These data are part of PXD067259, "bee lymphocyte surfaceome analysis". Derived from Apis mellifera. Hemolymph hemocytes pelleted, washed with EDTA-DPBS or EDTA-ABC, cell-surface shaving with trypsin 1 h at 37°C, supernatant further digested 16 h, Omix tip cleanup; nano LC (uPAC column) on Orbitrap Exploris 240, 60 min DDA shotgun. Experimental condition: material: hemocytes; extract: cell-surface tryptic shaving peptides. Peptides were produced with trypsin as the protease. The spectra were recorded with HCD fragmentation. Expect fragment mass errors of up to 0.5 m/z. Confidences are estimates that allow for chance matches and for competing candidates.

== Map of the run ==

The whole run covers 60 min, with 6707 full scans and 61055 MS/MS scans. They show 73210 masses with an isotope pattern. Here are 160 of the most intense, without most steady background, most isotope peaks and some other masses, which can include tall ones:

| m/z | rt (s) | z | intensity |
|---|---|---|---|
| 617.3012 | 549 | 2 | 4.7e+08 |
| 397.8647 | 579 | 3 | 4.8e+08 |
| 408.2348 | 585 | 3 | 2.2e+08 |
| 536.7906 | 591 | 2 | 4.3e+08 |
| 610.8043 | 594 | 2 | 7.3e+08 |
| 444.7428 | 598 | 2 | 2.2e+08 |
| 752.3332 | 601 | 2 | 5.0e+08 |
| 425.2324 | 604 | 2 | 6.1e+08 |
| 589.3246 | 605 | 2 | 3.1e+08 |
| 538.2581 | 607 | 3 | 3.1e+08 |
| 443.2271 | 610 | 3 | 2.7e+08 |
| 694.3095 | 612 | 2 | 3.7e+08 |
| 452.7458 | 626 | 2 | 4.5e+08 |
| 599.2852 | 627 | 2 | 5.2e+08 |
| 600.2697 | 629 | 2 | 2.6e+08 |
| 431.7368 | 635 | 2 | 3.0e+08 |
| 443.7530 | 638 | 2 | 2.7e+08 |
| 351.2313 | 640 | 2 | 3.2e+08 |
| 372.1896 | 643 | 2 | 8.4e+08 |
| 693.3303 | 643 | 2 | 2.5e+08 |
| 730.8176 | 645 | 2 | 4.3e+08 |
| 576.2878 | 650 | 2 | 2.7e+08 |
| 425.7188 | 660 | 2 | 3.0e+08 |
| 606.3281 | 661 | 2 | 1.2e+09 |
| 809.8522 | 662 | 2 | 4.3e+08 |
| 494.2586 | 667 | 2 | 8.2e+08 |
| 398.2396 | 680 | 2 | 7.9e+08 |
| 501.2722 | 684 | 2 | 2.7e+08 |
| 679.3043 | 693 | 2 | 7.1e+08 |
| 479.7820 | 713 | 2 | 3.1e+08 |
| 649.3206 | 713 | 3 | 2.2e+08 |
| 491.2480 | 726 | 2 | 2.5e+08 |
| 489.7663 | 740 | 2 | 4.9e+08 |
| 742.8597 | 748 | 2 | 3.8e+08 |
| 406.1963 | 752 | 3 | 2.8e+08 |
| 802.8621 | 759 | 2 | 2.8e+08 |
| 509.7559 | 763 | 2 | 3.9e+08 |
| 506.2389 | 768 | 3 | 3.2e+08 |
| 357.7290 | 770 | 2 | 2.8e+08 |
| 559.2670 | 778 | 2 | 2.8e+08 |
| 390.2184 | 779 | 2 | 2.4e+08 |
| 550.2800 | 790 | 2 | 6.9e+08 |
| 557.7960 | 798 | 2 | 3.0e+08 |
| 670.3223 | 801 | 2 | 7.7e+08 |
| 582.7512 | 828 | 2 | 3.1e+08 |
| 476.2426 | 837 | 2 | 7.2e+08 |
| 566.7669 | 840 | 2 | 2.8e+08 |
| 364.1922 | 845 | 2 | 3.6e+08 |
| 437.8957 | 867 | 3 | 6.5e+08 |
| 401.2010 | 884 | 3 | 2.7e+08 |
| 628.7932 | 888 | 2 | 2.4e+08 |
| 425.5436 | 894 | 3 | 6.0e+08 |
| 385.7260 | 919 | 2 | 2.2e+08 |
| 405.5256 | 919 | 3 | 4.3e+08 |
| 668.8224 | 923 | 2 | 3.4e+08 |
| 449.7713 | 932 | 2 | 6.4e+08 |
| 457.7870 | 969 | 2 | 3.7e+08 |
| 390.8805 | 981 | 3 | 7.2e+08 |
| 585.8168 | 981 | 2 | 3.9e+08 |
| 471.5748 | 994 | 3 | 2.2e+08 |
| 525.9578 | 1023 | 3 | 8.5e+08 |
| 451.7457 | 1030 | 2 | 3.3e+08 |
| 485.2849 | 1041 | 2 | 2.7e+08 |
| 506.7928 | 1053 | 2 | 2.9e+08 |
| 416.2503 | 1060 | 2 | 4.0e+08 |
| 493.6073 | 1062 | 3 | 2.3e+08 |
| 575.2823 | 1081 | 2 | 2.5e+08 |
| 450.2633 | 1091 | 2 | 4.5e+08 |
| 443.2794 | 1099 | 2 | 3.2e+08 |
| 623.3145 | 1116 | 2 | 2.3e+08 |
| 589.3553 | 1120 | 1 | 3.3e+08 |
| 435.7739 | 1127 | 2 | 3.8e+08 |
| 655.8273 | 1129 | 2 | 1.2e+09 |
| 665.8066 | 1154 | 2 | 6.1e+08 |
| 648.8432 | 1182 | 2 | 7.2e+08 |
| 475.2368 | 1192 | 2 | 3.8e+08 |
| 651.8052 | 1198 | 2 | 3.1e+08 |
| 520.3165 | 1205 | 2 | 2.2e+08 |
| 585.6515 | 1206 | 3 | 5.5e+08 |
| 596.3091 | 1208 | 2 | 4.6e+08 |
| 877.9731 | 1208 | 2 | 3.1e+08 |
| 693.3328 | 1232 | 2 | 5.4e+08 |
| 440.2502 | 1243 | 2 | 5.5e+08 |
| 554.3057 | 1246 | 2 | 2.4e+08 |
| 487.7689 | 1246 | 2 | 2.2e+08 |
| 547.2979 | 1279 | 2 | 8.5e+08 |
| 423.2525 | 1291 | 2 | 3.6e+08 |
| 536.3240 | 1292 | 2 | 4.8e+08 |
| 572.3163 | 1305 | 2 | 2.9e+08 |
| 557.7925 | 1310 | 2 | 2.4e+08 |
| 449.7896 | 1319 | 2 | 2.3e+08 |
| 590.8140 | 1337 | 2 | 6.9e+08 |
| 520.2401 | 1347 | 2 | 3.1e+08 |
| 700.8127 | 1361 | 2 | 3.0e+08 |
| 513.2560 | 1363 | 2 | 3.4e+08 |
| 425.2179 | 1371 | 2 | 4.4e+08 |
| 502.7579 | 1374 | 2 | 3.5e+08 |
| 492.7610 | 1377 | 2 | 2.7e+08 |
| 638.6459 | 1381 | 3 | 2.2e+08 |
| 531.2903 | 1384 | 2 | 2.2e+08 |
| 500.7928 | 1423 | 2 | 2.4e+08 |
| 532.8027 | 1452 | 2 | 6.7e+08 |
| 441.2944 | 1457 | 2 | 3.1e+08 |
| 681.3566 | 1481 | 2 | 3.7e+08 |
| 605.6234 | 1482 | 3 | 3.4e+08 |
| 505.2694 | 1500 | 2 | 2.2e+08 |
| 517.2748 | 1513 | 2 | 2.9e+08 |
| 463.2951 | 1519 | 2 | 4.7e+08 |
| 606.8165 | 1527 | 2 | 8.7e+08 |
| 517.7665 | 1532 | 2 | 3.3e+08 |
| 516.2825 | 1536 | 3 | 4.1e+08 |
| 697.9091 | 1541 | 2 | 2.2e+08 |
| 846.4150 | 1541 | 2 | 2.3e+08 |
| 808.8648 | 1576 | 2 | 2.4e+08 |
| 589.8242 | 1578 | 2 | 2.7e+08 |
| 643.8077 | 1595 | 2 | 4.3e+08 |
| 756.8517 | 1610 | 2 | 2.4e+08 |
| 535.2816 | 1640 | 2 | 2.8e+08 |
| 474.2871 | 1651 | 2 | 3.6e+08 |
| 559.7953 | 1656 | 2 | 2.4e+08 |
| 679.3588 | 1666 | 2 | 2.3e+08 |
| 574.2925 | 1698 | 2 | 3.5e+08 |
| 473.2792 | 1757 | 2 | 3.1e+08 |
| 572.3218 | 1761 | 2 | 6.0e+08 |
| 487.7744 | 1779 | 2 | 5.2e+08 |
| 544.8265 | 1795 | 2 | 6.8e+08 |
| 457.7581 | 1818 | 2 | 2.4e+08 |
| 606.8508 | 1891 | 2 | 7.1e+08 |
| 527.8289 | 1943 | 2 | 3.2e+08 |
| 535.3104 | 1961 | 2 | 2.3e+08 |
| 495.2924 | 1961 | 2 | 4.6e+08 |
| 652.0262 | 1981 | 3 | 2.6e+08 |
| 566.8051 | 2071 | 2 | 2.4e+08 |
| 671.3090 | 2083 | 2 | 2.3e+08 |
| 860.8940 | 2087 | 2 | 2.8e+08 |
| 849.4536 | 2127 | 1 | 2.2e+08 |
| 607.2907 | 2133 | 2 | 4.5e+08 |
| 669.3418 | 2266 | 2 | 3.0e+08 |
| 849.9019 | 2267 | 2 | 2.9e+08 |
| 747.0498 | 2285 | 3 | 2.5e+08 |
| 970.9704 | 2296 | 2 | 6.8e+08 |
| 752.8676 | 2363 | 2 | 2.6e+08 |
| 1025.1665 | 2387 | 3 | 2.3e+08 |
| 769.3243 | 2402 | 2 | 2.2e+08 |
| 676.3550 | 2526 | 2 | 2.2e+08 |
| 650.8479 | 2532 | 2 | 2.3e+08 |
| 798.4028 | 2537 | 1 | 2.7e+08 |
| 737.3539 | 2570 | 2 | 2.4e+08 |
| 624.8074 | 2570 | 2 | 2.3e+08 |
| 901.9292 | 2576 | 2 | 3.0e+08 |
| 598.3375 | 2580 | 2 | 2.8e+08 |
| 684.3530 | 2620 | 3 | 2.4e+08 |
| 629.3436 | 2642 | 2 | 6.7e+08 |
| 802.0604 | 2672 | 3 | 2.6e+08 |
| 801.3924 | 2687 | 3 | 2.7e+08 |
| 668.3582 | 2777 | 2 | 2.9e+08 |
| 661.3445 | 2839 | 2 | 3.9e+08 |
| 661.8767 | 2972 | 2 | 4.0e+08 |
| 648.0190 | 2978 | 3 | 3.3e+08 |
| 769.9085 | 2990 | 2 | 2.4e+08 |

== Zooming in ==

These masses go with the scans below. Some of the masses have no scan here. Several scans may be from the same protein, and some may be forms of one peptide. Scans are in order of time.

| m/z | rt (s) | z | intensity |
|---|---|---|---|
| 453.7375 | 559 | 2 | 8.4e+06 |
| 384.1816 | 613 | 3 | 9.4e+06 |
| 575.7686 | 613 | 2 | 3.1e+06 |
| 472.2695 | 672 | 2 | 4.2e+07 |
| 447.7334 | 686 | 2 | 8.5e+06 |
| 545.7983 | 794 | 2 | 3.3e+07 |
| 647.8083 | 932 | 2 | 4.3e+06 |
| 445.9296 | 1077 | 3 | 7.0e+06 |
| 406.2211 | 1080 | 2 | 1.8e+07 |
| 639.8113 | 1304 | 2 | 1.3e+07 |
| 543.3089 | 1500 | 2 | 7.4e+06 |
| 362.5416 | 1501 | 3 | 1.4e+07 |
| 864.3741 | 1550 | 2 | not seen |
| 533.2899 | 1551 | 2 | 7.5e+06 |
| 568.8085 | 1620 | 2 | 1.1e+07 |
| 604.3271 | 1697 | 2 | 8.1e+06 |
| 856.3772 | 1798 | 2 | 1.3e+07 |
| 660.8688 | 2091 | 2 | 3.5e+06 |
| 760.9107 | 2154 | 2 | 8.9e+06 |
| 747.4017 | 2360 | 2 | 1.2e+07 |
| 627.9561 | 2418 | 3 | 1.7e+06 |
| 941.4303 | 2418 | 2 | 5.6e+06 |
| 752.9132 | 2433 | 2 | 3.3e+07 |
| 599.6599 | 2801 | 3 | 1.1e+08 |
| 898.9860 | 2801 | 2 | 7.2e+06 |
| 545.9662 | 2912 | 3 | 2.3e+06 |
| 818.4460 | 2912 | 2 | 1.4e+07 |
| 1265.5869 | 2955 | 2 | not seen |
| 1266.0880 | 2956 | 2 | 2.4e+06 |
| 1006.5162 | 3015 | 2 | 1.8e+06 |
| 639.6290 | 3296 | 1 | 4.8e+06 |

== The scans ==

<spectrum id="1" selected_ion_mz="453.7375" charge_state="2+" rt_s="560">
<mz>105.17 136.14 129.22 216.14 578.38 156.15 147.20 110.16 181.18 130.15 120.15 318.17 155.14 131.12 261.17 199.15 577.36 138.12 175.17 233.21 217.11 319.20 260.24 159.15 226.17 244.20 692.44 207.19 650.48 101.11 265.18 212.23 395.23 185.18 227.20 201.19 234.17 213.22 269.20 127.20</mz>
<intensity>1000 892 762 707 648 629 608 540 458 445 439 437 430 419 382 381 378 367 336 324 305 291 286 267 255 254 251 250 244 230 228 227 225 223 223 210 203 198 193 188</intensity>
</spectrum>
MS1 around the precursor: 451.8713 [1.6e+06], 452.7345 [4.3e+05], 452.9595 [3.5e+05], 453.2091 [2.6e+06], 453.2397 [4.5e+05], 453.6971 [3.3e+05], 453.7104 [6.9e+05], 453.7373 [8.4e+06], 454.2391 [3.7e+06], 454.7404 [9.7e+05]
Likeliest peptide: SQNPGYLK
Estimated confidence: 98%
Also possible: -
Fragment assignments: 136.14 Imm-Y, 129.22 y1-H2O, 216.14 b2, 147.20 y1, 199.15 b2-NH3, 577.36 y5, 260.24 y2

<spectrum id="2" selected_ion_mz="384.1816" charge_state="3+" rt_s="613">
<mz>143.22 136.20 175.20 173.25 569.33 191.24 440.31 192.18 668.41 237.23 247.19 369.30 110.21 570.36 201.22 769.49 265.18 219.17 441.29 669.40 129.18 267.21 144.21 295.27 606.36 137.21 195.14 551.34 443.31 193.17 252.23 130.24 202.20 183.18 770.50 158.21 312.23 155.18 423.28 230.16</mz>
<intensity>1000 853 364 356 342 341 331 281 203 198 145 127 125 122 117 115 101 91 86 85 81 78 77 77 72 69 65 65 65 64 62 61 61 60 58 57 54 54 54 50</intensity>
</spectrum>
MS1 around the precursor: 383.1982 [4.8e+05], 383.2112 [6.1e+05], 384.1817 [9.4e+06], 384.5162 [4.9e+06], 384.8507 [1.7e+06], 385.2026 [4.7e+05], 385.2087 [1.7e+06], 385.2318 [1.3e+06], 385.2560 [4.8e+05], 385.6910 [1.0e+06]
Likeliest peptide: SMYTVEAGHR
Estimated confidence: 99%
Also possible: -
Fragment assignments: 136.20 Imm-Y, 175.20 y1, 569.33 y5, 191.24 a2, 440.31 y4, 668.41 y6, 369.30 y3, 110.21 Imm-H, 570.36 y5 iso1, 201.22 b2-H2O, 769.49 y7, 219.17 b2, 441.29 y4 iso1, 669.40 y6 iso1, 295.27 y2-NH3, 551.34 y5-H2O, 770.50 y7 iso1, 158.21 y1-NH3, 312.23 y2, 423.28 y4-NH3

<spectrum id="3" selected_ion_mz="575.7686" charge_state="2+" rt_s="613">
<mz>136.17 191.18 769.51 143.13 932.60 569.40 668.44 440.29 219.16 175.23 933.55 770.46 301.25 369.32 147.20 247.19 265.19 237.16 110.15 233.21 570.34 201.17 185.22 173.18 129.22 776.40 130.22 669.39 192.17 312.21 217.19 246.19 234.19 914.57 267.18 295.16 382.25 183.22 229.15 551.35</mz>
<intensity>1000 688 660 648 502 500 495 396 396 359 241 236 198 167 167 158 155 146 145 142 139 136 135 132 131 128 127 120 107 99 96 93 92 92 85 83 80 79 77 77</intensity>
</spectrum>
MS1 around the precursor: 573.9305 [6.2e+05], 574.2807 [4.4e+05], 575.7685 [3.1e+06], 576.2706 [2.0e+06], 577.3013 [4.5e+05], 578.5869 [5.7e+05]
Same neutral mass as scan 2, in a different charge state and at about the same time. Shared peaks include that scan's b2, y1, y2, y3, y4, y5, y6 and y7.
Likeliest peptide: SMYTVEAGHR
Estimated confidence: 99%
Also possible: -
Fragment assignments: 136.17 Imm-Y, 191.18 a2, 769.51 y7, 932.60 y8, 569.40 y5, 668.44 y6, 440.29 y4, 219.16 b2, 175.23 y1, 933.55 y8 iso1, 770.46 y7 iso1, 369.32 y3, 110.15 Imm-H, 570.34 y5 iso1, 201.17 b2-H2O, 669.39 y6 iso1, 312.21 y2, 914.57 y8-H2O, 295.16 y2-NH3, 382.25 b3, 551.35 y5-H2O

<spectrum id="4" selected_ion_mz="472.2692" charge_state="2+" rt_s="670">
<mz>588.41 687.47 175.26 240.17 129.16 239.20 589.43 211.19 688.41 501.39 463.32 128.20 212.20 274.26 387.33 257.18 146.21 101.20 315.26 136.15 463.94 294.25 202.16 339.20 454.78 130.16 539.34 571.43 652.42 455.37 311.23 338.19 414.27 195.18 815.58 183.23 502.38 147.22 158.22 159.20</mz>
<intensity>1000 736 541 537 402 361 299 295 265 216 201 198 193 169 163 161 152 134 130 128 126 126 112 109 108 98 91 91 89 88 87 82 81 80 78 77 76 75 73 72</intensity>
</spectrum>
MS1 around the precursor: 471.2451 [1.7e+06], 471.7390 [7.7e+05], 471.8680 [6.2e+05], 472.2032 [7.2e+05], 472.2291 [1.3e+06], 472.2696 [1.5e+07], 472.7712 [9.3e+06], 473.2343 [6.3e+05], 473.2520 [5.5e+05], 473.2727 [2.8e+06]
Likeliest peptide: QQVSNLVR
Estimated confidence: 99%
Also possible: -
Fragment assignments: 588.41 y5, 687.47 y6, 175.26 y1, 240.17 b2-NH3, 239.20 b2-H2O, 589.43 y5 iso1, 688.41 y6 iso1, 501.39 y4, 463.32 prec-H2O 2+, 274.26 y2, 387.33 y3, 257.18 b2, 101.20 a1, 339.20 b3-NH3, 539.34 b5-H2O, 652.42 b6-H2O, 338.19 b3-H2O, 815.58 y7, 502.38 y4 iso1, 158.22 y1-NH3

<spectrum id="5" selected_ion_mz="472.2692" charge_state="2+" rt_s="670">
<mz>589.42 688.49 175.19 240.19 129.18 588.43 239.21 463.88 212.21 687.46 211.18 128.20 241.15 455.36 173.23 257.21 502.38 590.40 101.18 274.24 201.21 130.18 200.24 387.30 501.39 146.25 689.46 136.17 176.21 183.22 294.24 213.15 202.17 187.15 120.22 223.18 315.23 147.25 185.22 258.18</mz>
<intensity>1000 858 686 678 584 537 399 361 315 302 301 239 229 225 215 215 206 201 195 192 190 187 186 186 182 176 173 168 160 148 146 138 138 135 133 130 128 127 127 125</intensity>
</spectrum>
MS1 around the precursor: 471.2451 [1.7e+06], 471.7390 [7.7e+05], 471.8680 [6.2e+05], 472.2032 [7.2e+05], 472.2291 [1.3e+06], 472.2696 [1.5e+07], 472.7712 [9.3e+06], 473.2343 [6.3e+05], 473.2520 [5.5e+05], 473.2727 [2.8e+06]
Same precursor as scan 4 and at about the same time. The peaks in common include scan 4's b2, y1, y2, y3, y4, y5 and y6.
Likeliest peptide: QQVSNLVR
Estimated confidence: 99%
Also possible: -
Fragment assignments: 175.19 y1, 240.19 b2-NH3, 588.43 y5, 239.21 b2-H2O, 687.46 y6, 257.21 b2, 101.18 a1, 274.24 y2, 387.30 y3, 501.39 y4

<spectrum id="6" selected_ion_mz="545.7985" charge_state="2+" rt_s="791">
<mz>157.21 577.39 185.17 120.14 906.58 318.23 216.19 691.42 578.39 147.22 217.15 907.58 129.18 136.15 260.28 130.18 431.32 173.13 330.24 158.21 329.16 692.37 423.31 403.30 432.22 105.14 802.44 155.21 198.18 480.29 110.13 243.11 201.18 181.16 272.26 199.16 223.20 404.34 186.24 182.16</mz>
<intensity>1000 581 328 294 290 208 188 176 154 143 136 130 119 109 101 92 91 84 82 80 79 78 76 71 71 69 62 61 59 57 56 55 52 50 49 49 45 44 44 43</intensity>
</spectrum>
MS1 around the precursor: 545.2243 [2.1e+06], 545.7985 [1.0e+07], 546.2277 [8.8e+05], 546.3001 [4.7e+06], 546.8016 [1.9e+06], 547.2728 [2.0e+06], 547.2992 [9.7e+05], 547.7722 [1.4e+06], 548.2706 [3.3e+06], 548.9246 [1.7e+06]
Compared with scan 1, this peptide measures about 184.12 Da heavier. Shared peaks include that scan's y1, y2 and y5.
Likeliest peptide: ALSQNPGYLK
Estimated confidence: 99%
Also possible: -
Fragment assignments: 157.21 a2, 577.39 y5, 185.17 b2, 906.58 y8, 691.42 y6, 578.39 y5 iso1, 147.22 y1, 907.58 y8 iso1, 129.18 y1-H2O, 136.15 Imm-Y, 260.28 y2, 692.37 y6 iso1, 423.31 y3, 802.44 y7-NH3, 480.29 y4, 272.26 b3

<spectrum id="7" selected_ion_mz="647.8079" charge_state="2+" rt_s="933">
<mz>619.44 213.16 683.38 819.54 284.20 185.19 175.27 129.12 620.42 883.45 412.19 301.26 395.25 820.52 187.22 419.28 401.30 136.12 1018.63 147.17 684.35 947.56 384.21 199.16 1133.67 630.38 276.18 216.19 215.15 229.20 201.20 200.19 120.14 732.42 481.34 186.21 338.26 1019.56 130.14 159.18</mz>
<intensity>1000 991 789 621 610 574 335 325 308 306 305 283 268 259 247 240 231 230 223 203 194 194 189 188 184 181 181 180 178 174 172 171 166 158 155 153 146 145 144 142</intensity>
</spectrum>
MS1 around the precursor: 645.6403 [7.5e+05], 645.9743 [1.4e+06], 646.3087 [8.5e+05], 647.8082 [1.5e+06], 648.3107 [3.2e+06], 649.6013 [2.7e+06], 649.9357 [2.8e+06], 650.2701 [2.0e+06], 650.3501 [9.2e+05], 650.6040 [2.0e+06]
Likeliest peptide: PDAQSLPTM[Oxidation]YR
Estimated confidence: 99%
Also possible: -
Fragment assignments: 213.16 b2, 683.38 y5, 284.20 b3, 185.19 a2, 175.27 y1, 883.45 y7, 412.19 b4, 395.25 b4-NH3, 136.12 Imm-Y, 684.35 y5 iso1, 384.21 a4, 481.34 b5-H2O, 338.26 y2

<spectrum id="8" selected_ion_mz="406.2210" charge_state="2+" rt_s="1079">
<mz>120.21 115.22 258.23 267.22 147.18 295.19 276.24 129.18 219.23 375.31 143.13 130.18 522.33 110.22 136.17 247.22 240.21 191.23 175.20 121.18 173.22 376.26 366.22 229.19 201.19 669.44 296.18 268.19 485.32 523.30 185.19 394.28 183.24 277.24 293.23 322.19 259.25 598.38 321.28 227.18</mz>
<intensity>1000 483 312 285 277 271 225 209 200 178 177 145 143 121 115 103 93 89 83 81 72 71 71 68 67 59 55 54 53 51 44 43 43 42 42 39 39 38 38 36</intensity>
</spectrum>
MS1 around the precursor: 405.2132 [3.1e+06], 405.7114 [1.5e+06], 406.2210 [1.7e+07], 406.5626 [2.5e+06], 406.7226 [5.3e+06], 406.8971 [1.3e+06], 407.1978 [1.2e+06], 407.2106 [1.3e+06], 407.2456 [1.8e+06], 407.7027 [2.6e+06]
Likeliest peptide: AAFFVEK
Estimated confidence: 99%
Also possible: -
Fragment assignments: 120.21 Imm-F, 115.22 a2, 258.23 y2-H2O, 147.18 y1, 276.24 y2, 129.18 y1-H2O, 375.31 y3, 143.13 b2, 522.33 y4, 669.44 y5, 523.30 y4 iso1

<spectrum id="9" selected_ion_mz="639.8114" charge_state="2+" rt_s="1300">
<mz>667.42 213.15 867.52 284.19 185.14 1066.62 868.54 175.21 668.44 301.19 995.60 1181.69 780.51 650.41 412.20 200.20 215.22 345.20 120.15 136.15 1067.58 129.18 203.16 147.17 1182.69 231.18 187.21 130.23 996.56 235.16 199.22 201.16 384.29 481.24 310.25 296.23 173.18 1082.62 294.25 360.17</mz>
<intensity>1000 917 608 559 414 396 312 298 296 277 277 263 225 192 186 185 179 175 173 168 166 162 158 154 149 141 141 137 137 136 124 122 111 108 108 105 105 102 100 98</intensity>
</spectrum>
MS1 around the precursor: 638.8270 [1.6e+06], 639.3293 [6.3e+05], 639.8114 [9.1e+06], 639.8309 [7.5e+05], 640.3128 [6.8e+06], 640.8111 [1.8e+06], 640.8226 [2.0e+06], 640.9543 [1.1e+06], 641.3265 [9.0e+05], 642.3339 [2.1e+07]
Relative to scan 7, this peptide measures about 15.99 Da lighter. Shared peaks include scan 7's b2, b3, b4 and y1. Moved by the same mass: scan 7's y5 to 667.42, y7 to 867.52.
Likeliest peptide: PDAQSLPTMYR
Estimated confidence: 99%
Also possible: -
Fragment assignments: 667.42 y5, 213.15 b2, 867.52 y7, 284.19 b3, 185.14 a2, 1066.62 y9, 868.54 y7 iso1, 175.21 y1, 668.44 y5 iso1, 995.60 y8, 1181.69 y10, 780.51 y6, 650.41 y5-NH3, 412.20 b4, 136.15 Imm-Y, 1067.58 y9 iso1, 1182.69 y10 iso1, 996.56 y8 iso1, 384.29 a4, 481.24 b5-H2O

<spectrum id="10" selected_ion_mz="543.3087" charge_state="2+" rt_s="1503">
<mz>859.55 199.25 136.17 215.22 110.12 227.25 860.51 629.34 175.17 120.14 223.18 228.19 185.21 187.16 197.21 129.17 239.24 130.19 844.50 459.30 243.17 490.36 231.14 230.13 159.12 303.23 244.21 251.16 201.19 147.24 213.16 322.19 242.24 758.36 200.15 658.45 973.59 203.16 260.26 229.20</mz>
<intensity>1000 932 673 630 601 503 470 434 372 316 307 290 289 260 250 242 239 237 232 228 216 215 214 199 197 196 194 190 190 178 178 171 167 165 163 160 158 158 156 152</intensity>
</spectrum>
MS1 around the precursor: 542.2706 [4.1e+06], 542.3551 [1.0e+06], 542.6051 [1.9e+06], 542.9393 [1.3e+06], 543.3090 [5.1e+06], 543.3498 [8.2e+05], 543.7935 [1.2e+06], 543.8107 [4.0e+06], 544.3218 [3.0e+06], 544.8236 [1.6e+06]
Likeliest peptide: ILTEGLHFR
Estimated confidence: 99%
Also possible: -
Fragment assignments: 859.55 y7, 199.25 a2, 110.12 Imm-H, 227.25 b2, 860.51 y7 iso1, 629.34 y5, 175.17 y1, 120.14 Imm-F, 459.30 y3, 322.19 y2, 758.36 y6

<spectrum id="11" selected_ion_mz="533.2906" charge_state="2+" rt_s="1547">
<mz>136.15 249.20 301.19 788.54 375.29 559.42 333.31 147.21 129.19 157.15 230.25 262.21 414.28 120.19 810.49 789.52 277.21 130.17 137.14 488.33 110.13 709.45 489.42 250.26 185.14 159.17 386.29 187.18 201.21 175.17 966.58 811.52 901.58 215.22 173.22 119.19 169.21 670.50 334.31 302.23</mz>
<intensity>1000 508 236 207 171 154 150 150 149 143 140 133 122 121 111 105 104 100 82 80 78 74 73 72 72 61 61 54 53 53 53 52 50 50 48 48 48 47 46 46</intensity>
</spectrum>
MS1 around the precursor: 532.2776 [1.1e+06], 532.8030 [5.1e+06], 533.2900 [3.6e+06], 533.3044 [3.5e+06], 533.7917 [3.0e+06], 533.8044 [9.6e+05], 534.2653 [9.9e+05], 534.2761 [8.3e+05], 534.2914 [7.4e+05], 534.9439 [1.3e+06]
Likeliest peptide: VGVTGYGVWK
Estimated confidence: 99%
Also possible: -
Fragment assignments: 136.15 Imm-Y, 559.42 b6-H2O, 333.31 y2, 147.21 y1, 129.19 a2 or y1-H2O, 157.15 b2, 414.28 b5 or y3-H2O, 810.49 y7, 709.45 y6, 159.17 Imm-W, 386.29 a5, 966.58 y9, 811.52 y7 iso1, 901.58 b9-H2O

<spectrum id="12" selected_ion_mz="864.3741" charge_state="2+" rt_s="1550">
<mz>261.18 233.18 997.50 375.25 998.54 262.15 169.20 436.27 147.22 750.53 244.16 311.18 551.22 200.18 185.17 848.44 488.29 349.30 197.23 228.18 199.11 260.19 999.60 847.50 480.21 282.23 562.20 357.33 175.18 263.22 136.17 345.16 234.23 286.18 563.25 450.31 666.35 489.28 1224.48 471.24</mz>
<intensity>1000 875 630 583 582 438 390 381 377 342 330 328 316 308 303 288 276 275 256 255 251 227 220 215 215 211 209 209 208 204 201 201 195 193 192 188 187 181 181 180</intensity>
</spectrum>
Likeliest peptide: M[Oxidation]LNIQDPSFDDSSDK
Estimated confidence: 99%
Also possible: -
Fragment assignments: 261.18 b2, 233.18 a2, 997.50 y9, 375.25 b3, 436.27 y4, 147.22 y1, 551.22 y5, 488.29 b4, 349.30 y3, 357.33 b3-H2O, 666.35 y6, 471.24 b4-NH3

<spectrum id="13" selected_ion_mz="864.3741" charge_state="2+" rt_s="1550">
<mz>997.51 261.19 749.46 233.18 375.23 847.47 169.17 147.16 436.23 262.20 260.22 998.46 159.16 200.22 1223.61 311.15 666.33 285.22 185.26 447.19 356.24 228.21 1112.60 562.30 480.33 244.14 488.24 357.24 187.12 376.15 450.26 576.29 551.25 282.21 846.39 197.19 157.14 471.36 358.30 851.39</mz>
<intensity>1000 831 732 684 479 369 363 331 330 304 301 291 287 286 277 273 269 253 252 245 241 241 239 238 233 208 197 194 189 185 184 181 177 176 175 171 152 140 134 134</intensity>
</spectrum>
The same precursor as scan 12 and at about the same time. Shared peaks include that scan's b2, b3, b4, y1, y4, y5, y6 and y9.
Likeliest peptide: M[Oxidation]LNIQDPSFDDSSDK
Estimated confidence: 99%
Also possible: -
Fragment assignments: 997.51 y9, 261.19 b2, 233.18 a2, 375.23 b3, 147.16 y1, 436.23 y4, 262.20 y2, 998.46 y9 iso1, 1223.61 y11-NH3, 666.33 y6, 1112.60 y10, 244.14 y2-H2O or b2-NH3, 488.24 b4, 551.25 y5, 471.36 b4-NH3

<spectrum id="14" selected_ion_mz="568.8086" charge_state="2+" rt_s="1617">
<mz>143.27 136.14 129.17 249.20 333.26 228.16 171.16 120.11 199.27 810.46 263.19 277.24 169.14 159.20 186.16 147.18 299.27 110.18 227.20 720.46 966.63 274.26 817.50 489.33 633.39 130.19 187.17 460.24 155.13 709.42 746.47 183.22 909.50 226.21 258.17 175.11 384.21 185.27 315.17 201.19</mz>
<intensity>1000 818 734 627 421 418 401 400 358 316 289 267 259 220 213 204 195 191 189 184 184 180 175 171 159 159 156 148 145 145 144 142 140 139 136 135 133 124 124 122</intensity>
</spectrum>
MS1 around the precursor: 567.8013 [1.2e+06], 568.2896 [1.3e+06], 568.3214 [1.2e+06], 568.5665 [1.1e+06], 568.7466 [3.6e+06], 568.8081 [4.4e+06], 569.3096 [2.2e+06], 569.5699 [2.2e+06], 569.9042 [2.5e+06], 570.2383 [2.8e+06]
Relative to scan 11, this peptide measures about 71.04 Da heavier. Shared peaks include scan 11's y1, y2, y6, y7 and y9. Shifted by that mass: scan 11's b2 to 228.16 (b3 here).
Likeliest peptide: AVGVTGYGVWK
Estimated confidence: 99%
Also possible: -
Fragment assignments: 143.27 a2, 136.14 Imm-Y, 129.17 y1-H2O, 333.26 y2, 228.16 b3, 171.16 b2, 810.46 y7, 159.20 Imm-W, 147.18 y1, 299.27 a4, 966.63 y9, 489.33 y4, 709.42 y6, 909.50 y8, 315.17 y2-H2O

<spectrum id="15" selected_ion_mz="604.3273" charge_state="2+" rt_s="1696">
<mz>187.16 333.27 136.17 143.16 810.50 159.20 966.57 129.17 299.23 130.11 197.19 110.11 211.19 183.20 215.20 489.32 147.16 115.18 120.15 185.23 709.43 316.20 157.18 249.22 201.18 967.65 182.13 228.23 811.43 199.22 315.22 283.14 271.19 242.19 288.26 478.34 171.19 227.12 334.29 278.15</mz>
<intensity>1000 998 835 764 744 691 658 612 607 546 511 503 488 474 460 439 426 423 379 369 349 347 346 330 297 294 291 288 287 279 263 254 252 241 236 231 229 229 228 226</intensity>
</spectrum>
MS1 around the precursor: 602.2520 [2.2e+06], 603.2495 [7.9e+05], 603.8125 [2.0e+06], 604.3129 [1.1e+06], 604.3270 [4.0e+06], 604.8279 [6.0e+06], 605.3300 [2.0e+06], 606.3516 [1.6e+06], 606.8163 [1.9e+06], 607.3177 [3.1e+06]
Compared with scan 14, this peptide measures about 71.04 Da heavier. Recurring here: that scan's y1, y2, y4, y6, y7 and y9. Moved by the same mass: scan 14's b2 to 242.19 (b3 here), b3 to 299.23 (b4 here).
Likeliest peptide: AAVGVTGYGVWK
Estimated confidence: 99%
Also possible: -
Fragment assignments: 333.27 y2, 136.17 Imm-Y, 143.16 b2, 810.50 y7, 159.20 Imm-W, 966.57 y9, 129.17 y1-H2O, 299.23 b4, 489.32 y4, 147.16 y1, 115.18 a2, 709.43 y6, 967.65 y9 iso1, 811.43 y7 iso1, 315.22 y2-H2O, 271.19 a4, 242.19 b3

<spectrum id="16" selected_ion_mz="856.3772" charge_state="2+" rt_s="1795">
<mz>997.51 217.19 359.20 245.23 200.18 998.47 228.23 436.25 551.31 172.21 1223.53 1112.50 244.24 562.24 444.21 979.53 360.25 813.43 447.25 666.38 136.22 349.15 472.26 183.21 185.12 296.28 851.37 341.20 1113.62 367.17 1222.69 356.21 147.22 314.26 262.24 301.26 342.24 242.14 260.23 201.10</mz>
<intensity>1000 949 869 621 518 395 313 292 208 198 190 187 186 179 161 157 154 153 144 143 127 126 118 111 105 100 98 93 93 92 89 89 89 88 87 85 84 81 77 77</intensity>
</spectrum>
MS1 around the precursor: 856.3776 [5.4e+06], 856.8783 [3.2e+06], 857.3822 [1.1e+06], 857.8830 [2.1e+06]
Compared with scan 12, this peptide measures about 15.99 Da lighter. The peaks in common include scan 12's y1, y3, y4, y5, y6 and y9. Moved by the same mass: that scan's b2 to 245.23, b3 to 359.20, b4 to 472.26.
Likeliest peptide: MLNIQDPSFDDSSDK
Estimated confidence: 99%
Also possible: -
Fragment assignments: 997.51 y9, 217.19 a2, 359.20 b3, 245.23 b2, 998.47 y9 iso1, 436.25 y4, 551.31 y5, 1223.53 y11-NH3, 1112.50 y10, 244.24 y2-H2O, 979.53 y9-H2O, 360.25 b3 iso1, 813.43 y7, 666.38 y6, 349.15 y3, 472.26 b4, 341.20 b3-H2O, 1113.62 y10 iso1, 147.22 y1, 262.24 y2

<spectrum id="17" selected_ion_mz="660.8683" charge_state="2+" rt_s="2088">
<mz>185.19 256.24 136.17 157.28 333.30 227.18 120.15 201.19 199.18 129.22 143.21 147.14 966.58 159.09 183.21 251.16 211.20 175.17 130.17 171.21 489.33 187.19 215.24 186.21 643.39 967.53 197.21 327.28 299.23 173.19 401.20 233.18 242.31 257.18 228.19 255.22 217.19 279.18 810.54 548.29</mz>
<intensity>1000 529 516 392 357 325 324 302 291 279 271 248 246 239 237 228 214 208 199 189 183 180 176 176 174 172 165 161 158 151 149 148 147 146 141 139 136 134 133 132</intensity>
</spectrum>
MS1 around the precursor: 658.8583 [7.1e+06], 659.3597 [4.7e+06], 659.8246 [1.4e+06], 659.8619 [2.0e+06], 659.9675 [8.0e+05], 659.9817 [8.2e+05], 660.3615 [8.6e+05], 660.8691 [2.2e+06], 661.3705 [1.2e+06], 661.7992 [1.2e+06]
Compared with scan 15, the neutral mass is about 113.08 Da heavier. Recurring here: scan 15's y1, y2, y4, y7 and y9. Moved by the same mass: that scan's b2 to 256.24 (b3 here).
Likeliest peptide: LAAVGVTGYGVWK
Estimated confidence: 99%
Also possible: -
Fragment assignments: 185.19 b2, 256.24 b3, 136.17 Imm-Y, 157.28 a2, 333.30 y2, 129.22 y1-H2O, 147.14 y1, 966.58 y9, 159.09 Imm-W, 489.33 y4, 967.53 y9 iso1, 327.28 a4, 810.54 y7

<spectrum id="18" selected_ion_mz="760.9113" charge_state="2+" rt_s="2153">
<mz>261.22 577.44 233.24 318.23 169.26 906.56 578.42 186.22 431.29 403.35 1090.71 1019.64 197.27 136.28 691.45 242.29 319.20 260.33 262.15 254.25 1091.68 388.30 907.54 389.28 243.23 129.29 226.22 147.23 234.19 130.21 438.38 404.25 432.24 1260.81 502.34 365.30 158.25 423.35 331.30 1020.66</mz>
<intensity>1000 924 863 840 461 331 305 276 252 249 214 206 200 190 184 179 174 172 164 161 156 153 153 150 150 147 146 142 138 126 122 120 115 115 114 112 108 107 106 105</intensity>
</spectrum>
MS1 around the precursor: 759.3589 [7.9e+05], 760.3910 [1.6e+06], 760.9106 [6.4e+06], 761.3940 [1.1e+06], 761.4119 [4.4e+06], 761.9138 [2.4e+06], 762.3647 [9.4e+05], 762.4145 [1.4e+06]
Against scan 6, the neutral mass is about 430.23 Da heavier. Recurring here: scan 6's y1, y2, y3, y5, y6 and y8.
Likeliest peptide: M[Oxidation]LGLALSQNPGYLK
Estimated confidence: 99%
Also possible: -
Fragment assignments: 261.22 b2, 577.44 y5, 233.24 a2, 318.23 b3, 906.56 y8, 578.42 y5 iso1, 431.29 b4, 403.35 a4, 1090.71 y10, 1019.64 y9, 136.28 Imm-Y, 691.45 y6, 242.29 y2-H2O, 260.33 y2, 1091.68 y10 iso1, 907.54 y8 iso1, 147.23 y1, 1260.81 y12, 502.34 b5, 423.35 y3, 1020.66 y9 iso1

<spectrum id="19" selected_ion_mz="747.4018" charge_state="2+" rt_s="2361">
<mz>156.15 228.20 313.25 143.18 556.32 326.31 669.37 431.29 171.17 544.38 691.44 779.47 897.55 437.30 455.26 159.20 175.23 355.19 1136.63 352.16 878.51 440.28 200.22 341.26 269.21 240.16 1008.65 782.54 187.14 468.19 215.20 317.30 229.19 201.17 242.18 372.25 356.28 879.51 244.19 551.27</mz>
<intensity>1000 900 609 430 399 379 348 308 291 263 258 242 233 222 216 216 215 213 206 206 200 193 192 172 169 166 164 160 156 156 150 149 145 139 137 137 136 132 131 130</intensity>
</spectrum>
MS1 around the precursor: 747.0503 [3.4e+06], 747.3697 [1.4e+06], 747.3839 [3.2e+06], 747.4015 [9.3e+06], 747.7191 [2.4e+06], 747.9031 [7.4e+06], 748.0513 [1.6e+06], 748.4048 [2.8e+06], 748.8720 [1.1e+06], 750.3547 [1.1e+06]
Likeliest peptide: LGGIQQDILTEGLH
Estimated confidence: 99%
Also possible: -
Fragment assignments: 156.15 y1, 228.20 b3, 313.25 a4, 143.18 a2, 556.32 y5, 326.31 y3, 669.37 y6, 171.17 b2, 897.55 y8, 437.30 y4-H2O, 455.26 y4, 1136.63 y10-NH3, 440.28 y8-H2O 2+, 200.22 a3, 341.26 b4, 269.21 y2, 1008.65 y9-NH3, 782.54 y7

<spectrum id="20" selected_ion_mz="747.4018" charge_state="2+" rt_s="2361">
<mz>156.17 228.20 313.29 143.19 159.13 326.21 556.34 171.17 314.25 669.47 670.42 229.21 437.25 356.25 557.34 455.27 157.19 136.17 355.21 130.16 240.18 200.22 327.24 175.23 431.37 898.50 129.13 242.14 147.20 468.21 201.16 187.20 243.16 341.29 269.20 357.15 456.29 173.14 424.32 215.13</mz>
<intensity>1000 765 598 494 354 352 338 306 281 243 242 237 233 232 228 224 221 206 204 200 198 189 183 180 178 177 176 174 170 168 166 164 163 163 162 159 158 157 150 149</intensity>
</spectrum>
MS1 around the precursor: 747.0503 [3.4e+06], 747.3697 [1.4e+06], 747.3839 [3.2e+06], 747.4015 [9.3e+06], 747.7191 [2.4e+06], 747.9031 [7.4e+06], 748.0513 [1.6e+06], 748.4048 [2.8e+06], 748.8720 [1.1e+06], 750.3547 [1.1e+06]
Same precursor as scan 19 and at about the same time. Recurring here: that scan's b3, b4, y1, y2, y3, y4, y5 and y6.
Likeliest peptide: LGGIQQDILTEGLH
Estimated confidence: 99%
Also possible: -
Fragment assignments: 156.17 y1, 228.20 b3, 313.29 a4, 143.19 a2, 326.21 y3, 556.34 y5, 171.17 b2, 669.47 y6, 437.25 y4-H2O, 455.27 y4, 200.22 a3, 341.29 b4, 269.20 y2

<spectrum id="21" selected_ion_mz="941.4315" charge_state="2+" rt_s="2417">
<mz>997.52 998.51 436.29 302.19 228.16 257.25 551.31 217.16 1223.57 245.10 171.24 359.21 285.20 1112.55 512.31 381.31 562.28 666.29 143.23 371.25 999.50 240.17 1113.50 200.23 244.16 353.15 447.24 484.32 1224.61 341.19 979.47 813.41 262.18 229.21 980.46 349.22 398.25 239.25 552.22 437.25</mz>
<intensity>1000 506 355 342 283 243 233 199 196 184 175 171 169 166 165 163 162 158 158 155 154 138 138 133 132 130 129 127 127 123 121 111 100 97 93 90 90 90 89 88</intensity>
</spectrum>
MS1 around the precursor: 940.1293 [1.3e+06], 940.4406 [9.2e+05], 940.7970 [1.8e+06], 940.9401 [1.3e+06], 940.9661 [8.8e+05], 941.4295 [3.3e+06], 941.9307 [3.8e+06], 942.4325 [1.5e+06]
Compared with scan 16, this peptide measures about 170.11 Da heavier. Recurring here: scan 16's y2, y3, y4, y5, y6, y7, y9 and y10.
Likeliest peptide: GLMLNIQDPSFDDSSDK
Estimated confidence: 99%
Also possible: -
Fragment assignments: 997.52 y9, 998.51 y9 iso1, 436.29 y4, 302.19 b3, 551.31 y5, 1223.57 y11-NH3, 245.10 y2-NH3, 171.24 b2, 285.20 b3-NH3, 1112.55 y10, 512.31 b5-NH3, 666.29 y6, 143.23 a2, 1113.50 y10 iso1, 244.16 y2-H2O, 1224.61 y11-NH3 iso1, 979.47 y9-H2O, 813.41 y7, 262.18 y2, 349.22 y3, 552.22 y5 iso1, 437.25 y4 iso1

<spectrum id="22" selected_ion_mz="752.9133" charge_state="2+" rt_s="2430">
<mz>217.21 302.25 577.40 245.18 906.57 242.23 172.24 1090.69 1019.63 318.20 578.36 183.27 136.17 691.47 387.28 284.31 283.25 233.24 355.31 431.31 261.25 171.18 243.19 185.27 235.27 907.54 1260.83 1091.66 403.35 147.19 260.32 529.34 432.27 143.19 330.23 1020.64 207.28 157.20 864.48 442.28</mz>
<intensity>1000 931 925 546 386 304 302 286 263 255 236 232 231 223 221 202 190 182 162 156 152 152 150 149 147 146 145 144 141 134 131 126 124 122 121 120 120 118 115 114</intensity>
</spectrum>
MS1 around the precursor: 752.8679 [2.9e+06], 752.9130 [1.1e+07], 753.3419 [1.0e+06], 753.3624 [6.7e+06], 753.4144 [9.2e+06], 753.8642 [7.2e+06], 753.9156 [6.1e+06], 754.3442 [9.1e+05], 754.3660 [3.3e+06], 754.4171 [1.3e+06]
Against scan 18, this peptide measures about 16.00 Da lighter. The peaks in common include that scan's y1, y2, y5, y6, y8, y9, y10 and y12. Shifted by that mass: scan 18's b2 to 245.18, b3 to 302.25.
Likeliest peptide: MLGLALSQNPGYLK
Estimated confidence: 99%
Also possible: -
Fragment assignments: 217.21 a2, 302.25 b3, 577.40 y5, 245.18 b2, 906.57 y8, 242.23 y2-H2O, 1090.69 y10, 1019.63 y9, 578.36 y5 iso1, 136.17 Imm-Y, 691.47 y6, 387.28 a4, 284.31 b3-H2O, 907.54 y8 iso1, 1260.83 y12, 1091.66 y10 iso1, 147.19 y1, 260.32 y2, 1020.64 y9 iso1

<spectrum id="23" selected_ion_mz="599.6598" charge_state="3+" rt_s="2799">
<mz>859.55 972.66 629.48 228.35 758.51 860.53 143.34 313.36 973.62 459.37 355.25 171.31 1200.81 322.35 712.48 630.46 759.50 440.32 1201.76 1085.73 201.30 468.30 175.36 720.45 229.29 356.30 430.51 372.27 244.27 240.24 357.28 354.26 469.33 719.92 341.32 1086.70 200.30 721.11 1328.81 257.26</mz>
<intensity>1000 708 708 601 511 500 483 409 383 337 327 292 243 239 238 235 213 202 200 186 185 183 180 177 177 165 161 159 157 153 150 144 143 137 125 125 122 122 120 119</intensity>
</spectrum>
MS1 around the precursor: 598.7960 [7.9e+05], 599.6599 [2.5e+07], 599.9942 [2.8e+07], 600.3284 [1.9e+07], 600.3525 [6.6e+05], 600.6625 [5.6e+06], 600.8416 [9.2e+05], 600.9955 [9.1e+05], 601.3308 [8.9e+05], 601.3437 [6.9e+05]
Compared with scan 19, the neutral mass is about 303.17 Da heavier. The peaks in common include scan 19's b2, b3 and b4. Shifted by that mass: that scan's y1 to 459.37 (y3 here), y3 to 629.48 (y5 here), y4 to 758.51 (y6 here), y5 to 859.55 (y7 here), y6 to 972.66 (y8 here).
Likeliest peptide: LGGIQQDILTEGLHFR
Estimated confidence: 99%
Also possible: -
Fragment assignments: 859.55 y7, 972.66 y8, 629.48 y5, 228.35 b3, 758.51 y6, 860.53 y7 iso1, 143.34 a2, 313.36 a4, 973.62 y8 iso1, 459.37 y3, 171.31 b2, 1200.81 y10, 322.35 y2, 712.48 b7, 630.46 y5 iso1, 759.50 y6 iso1, 1201.76 y10 iso1, 1085.73 y9, 175.36 y1, 430.51 y7 2+, 341.32 b4, 1086.70 y9 iso1, 200.30 a3, 1328.81 y11

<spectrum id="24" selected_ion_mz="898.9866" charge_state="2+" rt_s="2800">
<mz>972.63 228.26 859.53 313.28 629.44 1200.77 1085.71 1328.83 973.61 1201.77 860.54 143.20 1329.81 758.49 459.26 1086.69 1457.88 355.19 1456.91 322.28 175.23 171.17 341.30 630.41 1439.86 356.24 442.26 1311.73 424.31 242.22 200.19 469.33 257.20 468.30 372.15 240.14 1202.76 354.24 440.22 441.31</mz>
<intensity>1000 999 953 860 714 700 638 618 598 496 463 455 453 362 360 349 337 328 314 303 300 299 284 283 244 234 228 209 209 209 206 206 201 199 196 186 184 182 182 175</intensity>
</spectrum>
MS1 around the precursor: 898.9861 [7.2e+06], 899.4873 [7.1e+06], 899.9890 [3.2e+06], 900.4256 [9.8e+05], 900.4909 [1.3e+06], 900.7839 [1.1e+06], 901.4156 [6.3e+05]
Same neutral mass as scan 23, at another charge and at about the same time. Recurring here: scan 23's y3, y5, y6, y7, y8, y9, y10 and y11.
Likeliest peptide: LGGIQQDILTEGLHFR
Estimated confidence: 99%
Also possible: -
Fragment assignments: 972.63 y8, 228.26 b3, 859.53 y7, 313.28 a4, 629.44 y5, 1200.77 y10, 1085.71 y9, 1328.83 y11, 973.61 y8 iso1, 1201.77 y10 iso1, 860.54 y7 iso1, 143.20 a2, 1329.81 y11 iso1, 758.49 y6, 459.26 y3, 1086.69 y9 iso1, 1457.88 b14-H2O, 1456.91 y12, 322.28 y2, 175.23 y1, 171.17 b2, 341.30 b4, 630.41 y5 iso1, 1439.86 y12-NH3, 442.26 y3-NH3, 1311.73 y11-NH3, 200.19 a3, 469.33 b5

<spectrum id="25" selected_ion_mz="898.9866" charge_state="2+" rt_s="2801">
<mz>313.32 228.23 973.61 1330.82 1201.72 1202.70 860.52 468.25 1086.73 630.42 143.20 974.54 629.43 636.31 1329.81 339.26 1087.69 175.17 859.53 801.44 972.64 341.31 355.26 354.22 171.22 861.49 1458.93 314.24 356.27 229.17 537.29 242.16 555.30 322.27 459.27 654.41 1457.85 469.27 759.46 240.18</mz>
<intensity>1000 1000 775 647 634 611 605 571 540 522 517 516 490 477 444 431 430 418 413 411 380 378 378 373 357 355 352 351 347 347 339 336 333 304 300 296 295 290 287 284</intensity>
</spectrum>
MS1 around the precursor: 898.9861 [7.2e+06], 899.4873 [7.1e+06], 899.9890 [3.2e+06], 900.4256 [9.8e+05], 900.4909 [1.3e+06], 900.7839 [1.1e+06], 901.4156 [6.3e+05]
Same precursor as scan 24 and at about the same time. The peaks in common include that scan's b3, b4, y1, y2, y3, y5, y7 and y8.
Likeliest peptide: LGGIQQDILTEGLHFR
Estimated confidence: 98%
Also possible: -
Fragment assignments: 313.32 a4, 228.23 b3, 143.20 a2, 629.43 y5, 175.17 y1, 859.53 y7, 972.64 y8, 341.31 b4, 171.22 b2, 322.27 y2, 459.27 y3, 1457.85 b14-H2O

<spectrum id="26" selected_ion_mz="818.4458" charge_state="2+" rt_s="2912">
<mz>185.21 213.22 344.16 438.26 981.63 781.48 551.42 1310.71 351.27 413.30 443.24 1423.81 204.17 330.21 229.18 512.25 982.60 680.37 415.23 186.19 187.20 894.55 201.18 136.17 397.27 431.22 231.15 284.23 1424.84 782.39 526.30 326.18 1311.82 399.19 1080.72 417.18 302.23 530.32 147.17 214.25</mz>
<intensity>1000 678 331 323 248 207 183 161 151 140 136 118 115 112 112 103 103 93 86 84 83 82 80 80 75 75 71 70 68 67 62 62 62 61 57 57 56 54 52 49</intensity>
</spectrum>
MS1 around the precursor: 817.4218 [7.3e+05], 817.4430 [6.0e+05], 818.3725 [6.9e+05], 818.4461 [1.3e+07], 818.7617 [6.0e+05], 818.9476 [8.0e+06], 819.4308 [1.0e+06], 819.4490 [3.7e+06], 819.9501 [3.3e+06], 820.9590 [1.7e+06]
Likeliest peptide: IVLDDVSITELSFGK
Estimated confidence: 99%
Also possible: -
Fragment assignments: 185.21 a2, 213.22 b2, 438.26 y4, 981.63 y9, 781.48 y7, 551.42 y5, 1310.71 y12, 351.27 y3, 413.30 a4, 1423.81 y13, 204.17 y2, 982.60 y9 iso1, 680.37 y6, 894.55 y8, 1424.84 y13 iso1, 782.39 y7 iso1, 326.18 b3, 1311.82 y12 iso1, 1080.72 y10, 147.17 y1

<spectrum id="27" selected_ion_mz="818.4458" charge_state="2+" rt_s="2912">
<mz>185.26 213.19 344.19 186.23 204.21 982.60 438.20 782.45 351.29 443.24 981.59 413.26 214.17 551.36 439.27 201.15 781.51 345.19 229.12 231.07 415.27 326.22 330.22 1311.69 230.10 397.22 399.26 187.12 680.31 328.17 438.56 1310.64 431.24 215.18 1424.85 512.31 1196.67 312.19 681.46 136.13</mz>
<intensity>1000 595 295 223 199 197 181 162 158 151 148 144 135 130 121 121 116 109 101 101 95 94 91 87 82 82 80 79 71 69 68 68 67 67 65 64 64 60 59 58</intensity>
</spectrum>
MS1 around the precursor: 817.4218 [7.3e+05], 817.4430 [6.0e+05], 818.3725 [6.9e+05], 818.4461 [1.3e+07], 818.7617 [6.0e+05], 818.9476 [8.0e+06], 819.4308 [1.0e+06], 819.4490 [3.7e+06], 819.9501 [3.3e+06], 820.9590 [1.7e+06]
Same precursor as scan 26 and at about the same time. Recurring here: that scan's y2, y3, y4, y5, y6, y7, y9 and y12.
Likeliest peptide: IVLDDVSITELSFGK
Estimated confidence: 99%
Also possible: -
Fragment assignments: 185.26 a2, 213.19 b2, 204.21 y2, 438.20 y4, 351.29 y3, 981.59 y9, 413.26 a4, 551.36 y5, 781.51 y7, 326.22 b3, 680.31 y6, 1310.64 y12

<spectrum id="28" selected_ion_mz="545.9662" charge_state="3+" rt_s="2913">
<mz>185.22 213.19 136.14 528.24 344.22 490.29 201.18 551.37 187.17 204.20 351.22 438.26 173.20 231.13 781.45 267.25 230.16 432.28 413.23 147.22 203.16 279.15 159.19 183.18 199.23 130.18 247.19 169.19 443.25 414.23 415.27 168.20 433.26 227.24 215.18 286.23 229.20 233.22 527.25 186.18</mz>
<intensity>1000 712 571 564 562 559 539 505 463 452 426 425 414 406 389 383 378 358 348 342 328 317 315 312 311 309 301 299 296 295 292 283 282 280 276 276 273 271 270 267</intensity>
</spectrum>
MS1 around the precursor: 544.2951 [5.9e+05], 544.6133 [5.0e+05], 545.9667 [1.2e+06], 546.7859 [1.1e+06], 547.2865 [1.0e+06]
Same neutral mass as scan 26, in a different charge state and at about the same time. Recurring here: that scan's b2, y1, y2, y3, y4, y5 and y7.
Likeliest peptide: IVLDDVSITELSFGK
Estimated confidence: 99%
Also possible: -
Fragment assignments: 185.22 a2, 213.19 b2, 551.37 y5, 204.20 y2, 351.22 y3, 438.26 y4, 781.45 y7, 147.22 y1

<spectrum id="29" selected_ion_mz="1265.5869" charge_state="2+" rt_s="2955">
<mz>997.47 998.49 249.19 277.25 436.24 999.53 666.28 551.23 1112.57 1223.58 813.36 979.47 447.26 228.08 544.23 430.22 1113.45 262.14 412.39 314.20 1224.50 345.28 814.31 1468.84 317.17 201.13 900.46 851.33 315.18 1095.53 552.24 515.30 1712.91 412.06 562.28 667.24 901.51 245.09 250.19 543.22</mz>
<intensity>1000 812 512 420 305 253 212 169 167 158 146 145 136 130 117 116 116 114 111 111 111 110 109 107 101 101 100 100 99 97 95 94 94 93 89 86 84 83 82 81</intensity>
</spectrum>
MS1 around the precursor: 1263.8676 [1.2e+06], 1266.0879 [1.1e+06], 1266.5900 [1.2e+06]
Likeliest peptide: LYLSGNGLMLN[Deamidated]IQDPSFDDSSDK
Estimated confidence: 50%
Also possible: LYLSGN[Deamidated]GLMLNIQDPSFDDSSDK, 40%; LYLSGNGLMLNIQ[Deamidated]DPSFDDSSDK, 10%
The doubt is over which residue is modified.
Fragment assignments, taking the likeliest candidate: 997.47 y9, 998.49 y9 iso1, 249.19 a2, 277.25 b2, 436.24 y4, 666.28 y6, 551.23 y5, 1112.57 y10, 1223.58 y11-NH3, 813.36 y7, 979.47 y9-H2O, 1113.45 y10 iso1, 262.14 y2, 1224.50 y11-NH3 iso1, 1468.84 y13, 900.46 y8, 1095.53 y10-NH3, 1712.91 y15, 667.24 y6 iso1, 245.09 y2-NH3

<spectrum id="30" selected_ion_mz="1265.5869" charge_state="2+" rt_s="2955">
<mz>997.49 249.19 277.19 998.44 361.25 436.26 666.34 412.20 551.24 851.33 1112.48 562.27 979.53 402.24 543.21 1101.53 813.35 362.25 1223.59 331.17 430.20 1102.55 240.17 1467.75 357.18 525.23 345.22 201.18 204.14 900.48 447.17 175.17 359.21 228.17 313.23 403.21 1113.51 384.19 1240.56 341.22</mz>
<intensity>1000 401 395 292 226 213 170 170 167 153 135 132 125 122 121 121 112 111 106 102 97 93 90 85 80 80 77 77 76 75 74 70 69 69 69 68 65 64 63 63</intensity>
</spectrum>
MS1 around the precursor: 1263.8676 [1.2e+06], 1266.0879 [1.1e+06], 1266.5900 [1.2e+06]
Against scan 21, this peptide measures about 648.31 Da heavier. Recurring here: scan 21's y4, y5, y6, y7, y9 and y10.
Likeliest peptide: LYLSGN[Deamidated]GLMLNIQDPSFDDSSDK
Estimated confidence: 70%
Also possible: -
Fragment assignments: 997.49 y9, 249.19 a2, 277.19 b2, 998.44 y9 iso1, 436.26 y4, 666.34 y6, 551.24 y5, 1112.48 y10, 979.53 y9-H2O, 813.35 y7, 1223.59 y11-NH3, 331.17 y3-H2O, 1467.75 y13, 900.48 y8, 1113.51 y10 iso1, 1240.56 y11

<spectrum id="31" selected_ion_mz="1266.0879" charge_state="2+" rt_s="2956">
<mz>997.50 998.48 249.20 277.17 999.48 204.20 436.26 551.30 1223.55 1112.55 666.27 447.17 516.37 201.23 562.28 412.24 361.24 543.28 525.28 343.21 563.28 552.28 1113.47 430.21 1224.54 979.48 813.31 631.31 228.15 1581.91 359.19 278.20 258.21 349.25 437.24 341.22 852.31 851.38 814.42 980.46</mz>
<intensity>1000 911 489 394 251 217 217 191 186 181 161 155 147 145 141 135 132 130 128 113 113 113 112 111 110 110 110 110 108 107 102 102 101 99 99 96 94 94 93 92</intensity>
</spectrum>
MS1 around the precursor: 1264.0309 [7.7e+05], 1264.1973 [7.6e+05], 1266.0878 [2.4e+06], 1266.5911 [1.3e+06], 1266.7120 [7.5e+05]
Likeliest peptide: LYLSGN[Deamidated]GLMLNIQDPSFDDSSDK selected as M+1
Estimated confidence: 55%
Also possible: LYLSGNGLMLN[Deamidated]IQDPSFDDSSDK selected as M+1, 30%; LYLSGNGLMLNIQ[Deamidated]DPSFDDSSDK selected as M+1, 5%
Fragment assignments, taking the likeliest candidate: 997.50 y9, 249.20 a2, 277.17 b2, 436.26 y4, 551.30 y5, 1223.55 y11-NH3, 1112.55 y10, 666.27 y6, 516.37 b5-H2O, 1113.47 y10 iso1, 1224.54 y11-NH3 iso1, 979.48 y9-H2O, 813.31 y7, 631.31 b6-H2O, 349.25 y3

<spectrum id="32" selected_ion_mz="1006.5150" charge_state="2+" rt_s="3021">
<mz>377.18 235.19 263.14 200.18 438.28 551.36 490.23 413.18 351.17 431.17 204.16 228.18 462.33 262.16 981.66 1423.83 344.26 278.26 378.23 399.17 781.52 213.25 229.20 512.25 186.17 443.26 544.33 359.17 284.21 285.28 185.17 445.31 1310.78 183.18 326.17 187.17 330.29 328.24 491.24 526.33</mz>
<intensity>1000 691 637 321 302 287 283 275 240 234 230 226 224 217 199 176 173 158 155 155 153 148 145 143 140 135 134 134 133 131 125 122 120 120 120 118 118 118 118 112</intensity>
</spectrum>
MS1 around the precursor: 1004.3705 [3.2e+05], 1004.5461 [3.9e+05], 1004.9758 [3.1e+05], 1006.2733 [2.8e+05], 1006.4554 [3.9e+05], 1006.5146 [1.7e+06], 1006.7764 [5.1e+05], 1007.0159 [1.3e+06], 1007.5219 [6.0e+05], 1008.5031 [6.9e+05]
Compared with scan 26, the neutral mass is about 376.14 Da heavier. Shared peaks include that scan's y2, y3, y4, y5, y7, y9, y12 and y13.
Likeliest peptide: DFNIVLDDVSITELSFGK
Estimated confidence: 99%
Also possible: -
Fragment assignments: 377.18 b3, 235.19 a2, 263.14 b2, 438.28 y4, 551.36 y5, 490.23 b4, 351.17 y3, 204.16 y2, 462.33 a4, 981.66 y9, 1423.83 y13, 378.23 b3 iso1, 781.52 y7, 186.17 y2-H2O, 359.17 b3-H2O, 1310.78 y12, 491.24 b4 iso1

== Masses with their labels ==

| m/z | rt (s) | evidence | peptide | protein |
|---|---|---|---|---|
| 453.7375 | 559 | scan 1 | SQNPGYLK | Prohibitin-2 (A0A7M7RB08) |
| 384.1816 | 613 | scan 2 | SMYTVEAGHR | Prohibitin-2 (A0A7M7RB08) |
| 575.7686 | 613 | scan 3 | SMYTVEAGHR | Prohibitin-2 (A0A7M7RB08) |
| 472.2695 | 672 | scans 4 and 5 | QQVSNLVR | Prohibitin-2 (A0A7M7RB08) |
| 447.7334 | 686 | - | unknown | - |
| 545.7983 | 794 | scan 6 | ALSQNPGYLK | Prohibitin-2 (A0A7M7RB08) |
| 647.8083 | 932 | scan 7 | PDAQSLPTM[Oxidation]YR | Prohibitin-2 (A0A7M7RB08) |
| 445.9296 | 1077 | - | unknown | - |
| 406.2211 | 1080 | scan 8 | AAFFVEK | Prohibitin-2 (A0A7M7RB08) |
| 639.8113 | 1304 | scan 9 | PDAQSLPTMYR | Prohibitin-2 (A0A7M7RB08) |
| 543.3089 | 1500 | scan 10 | ILTEGLHFR | Prohibitin-2 (A0A7M7RB08) |
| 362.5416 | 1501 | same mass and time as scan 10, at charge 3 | ILTEGLHFR | Prohibitin-2 (A0A7M7RB08) |
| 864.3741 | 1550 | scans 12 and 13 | M[Oxidation]LNIQDPSFDDSSDK | Prohibitin-2 (A0A7M7RB08) |
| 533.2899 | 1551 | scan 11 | VGVTGYGVWK | Prohibitin-2 (A0A7M7RB08) |
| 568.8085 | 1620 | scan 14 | AVGVTGYGVWK | Prohibitin-2 (A0A7M7RB08) |
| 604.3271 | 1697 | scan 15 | AAVGVTGYGVWK | Prohibitin-2 (A0A7M7RB08) |
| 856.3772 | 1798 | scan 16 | MLNIQDPSFDDSSDK | Prohibitin-2 (A0A7M7RB08) |
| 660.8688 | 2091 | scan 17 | LAAVGVTGYGVWK | Prohibitin-2 (A0A7M7RB08) |
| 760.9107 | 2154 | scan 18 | M[Oxidation]LGLALSQNPGYLK | Prohibitin-2 (A0A7M7RB08) |
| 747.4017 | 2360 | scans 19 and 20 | LGGIQQDILTEGLH | Prohibitin-2 (A0A7M7RB08) |
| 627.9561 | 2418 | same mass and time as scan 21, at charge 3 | GLMLNIQDPSFDDSSDK | Prohibitin-2 (A0A7M7RB08) |
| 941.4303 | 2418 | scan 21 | GLMLNIQDPSFDDSSDK | Prohibitin-2 (A0A7M7RB08) |
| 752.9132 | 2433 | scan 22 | MLGLALSQNPGYLK | Prohibitin-2 (A0A7M7RB08) |
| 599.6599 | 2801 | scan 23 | LGGIQQDILTEGLHFR | Prohibitin-2 (A0A7M7RB08) |
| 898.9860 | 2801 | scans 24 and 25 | LGGIQQDILTEGLHFR | Prohibitin-2 (A0A7M7RB08) |
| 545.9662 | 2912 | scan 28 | IVLDDVSITELSFGK | Prohibitin-2 (A0A7M7RB08) |
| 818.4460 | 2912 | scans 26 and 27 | IVLDDVSITELSFGK | Prohibitin-2 (A0A7M7RB08) |
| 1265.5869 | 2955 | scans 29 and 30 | LYLSGN[Deamidated]GLMLNIQDPSFDDSSDK (uncertain) | Prohibitin-2 (A0A7M7RB08), if the peptide is right |
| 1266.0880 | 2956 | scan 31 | LYLSGN[Deamidated]GLMLNIQDPSFDDSSDK selected as M+1 (uncertain) | Prohibitin-2 (A0A7M7RB08) |
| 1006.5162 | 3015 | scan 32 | DFNIVLDDVSITELSFGK | Prohibitin-2 (A0A7M7RB08) |
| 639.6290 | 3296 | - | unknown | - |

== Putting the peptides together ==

- Scans 1, 2, 3, 4, 5, 6, 7, 8, 9, 10, 11, 12, 13, 14, 15, 16, 17, 18, 19, 20, 21, 22, 23, 24, 25, 26, 27, 28, 29, 31 and 32: 19 peptides of Prohibitin-2 (551944, A0A7M7RB08). These scans cover residues 20-42, 49-64, 105-115, 151-158, 167-184, 203-209, 230-243 and 264-286 of its 353 residues. Scan 30 may belong here too.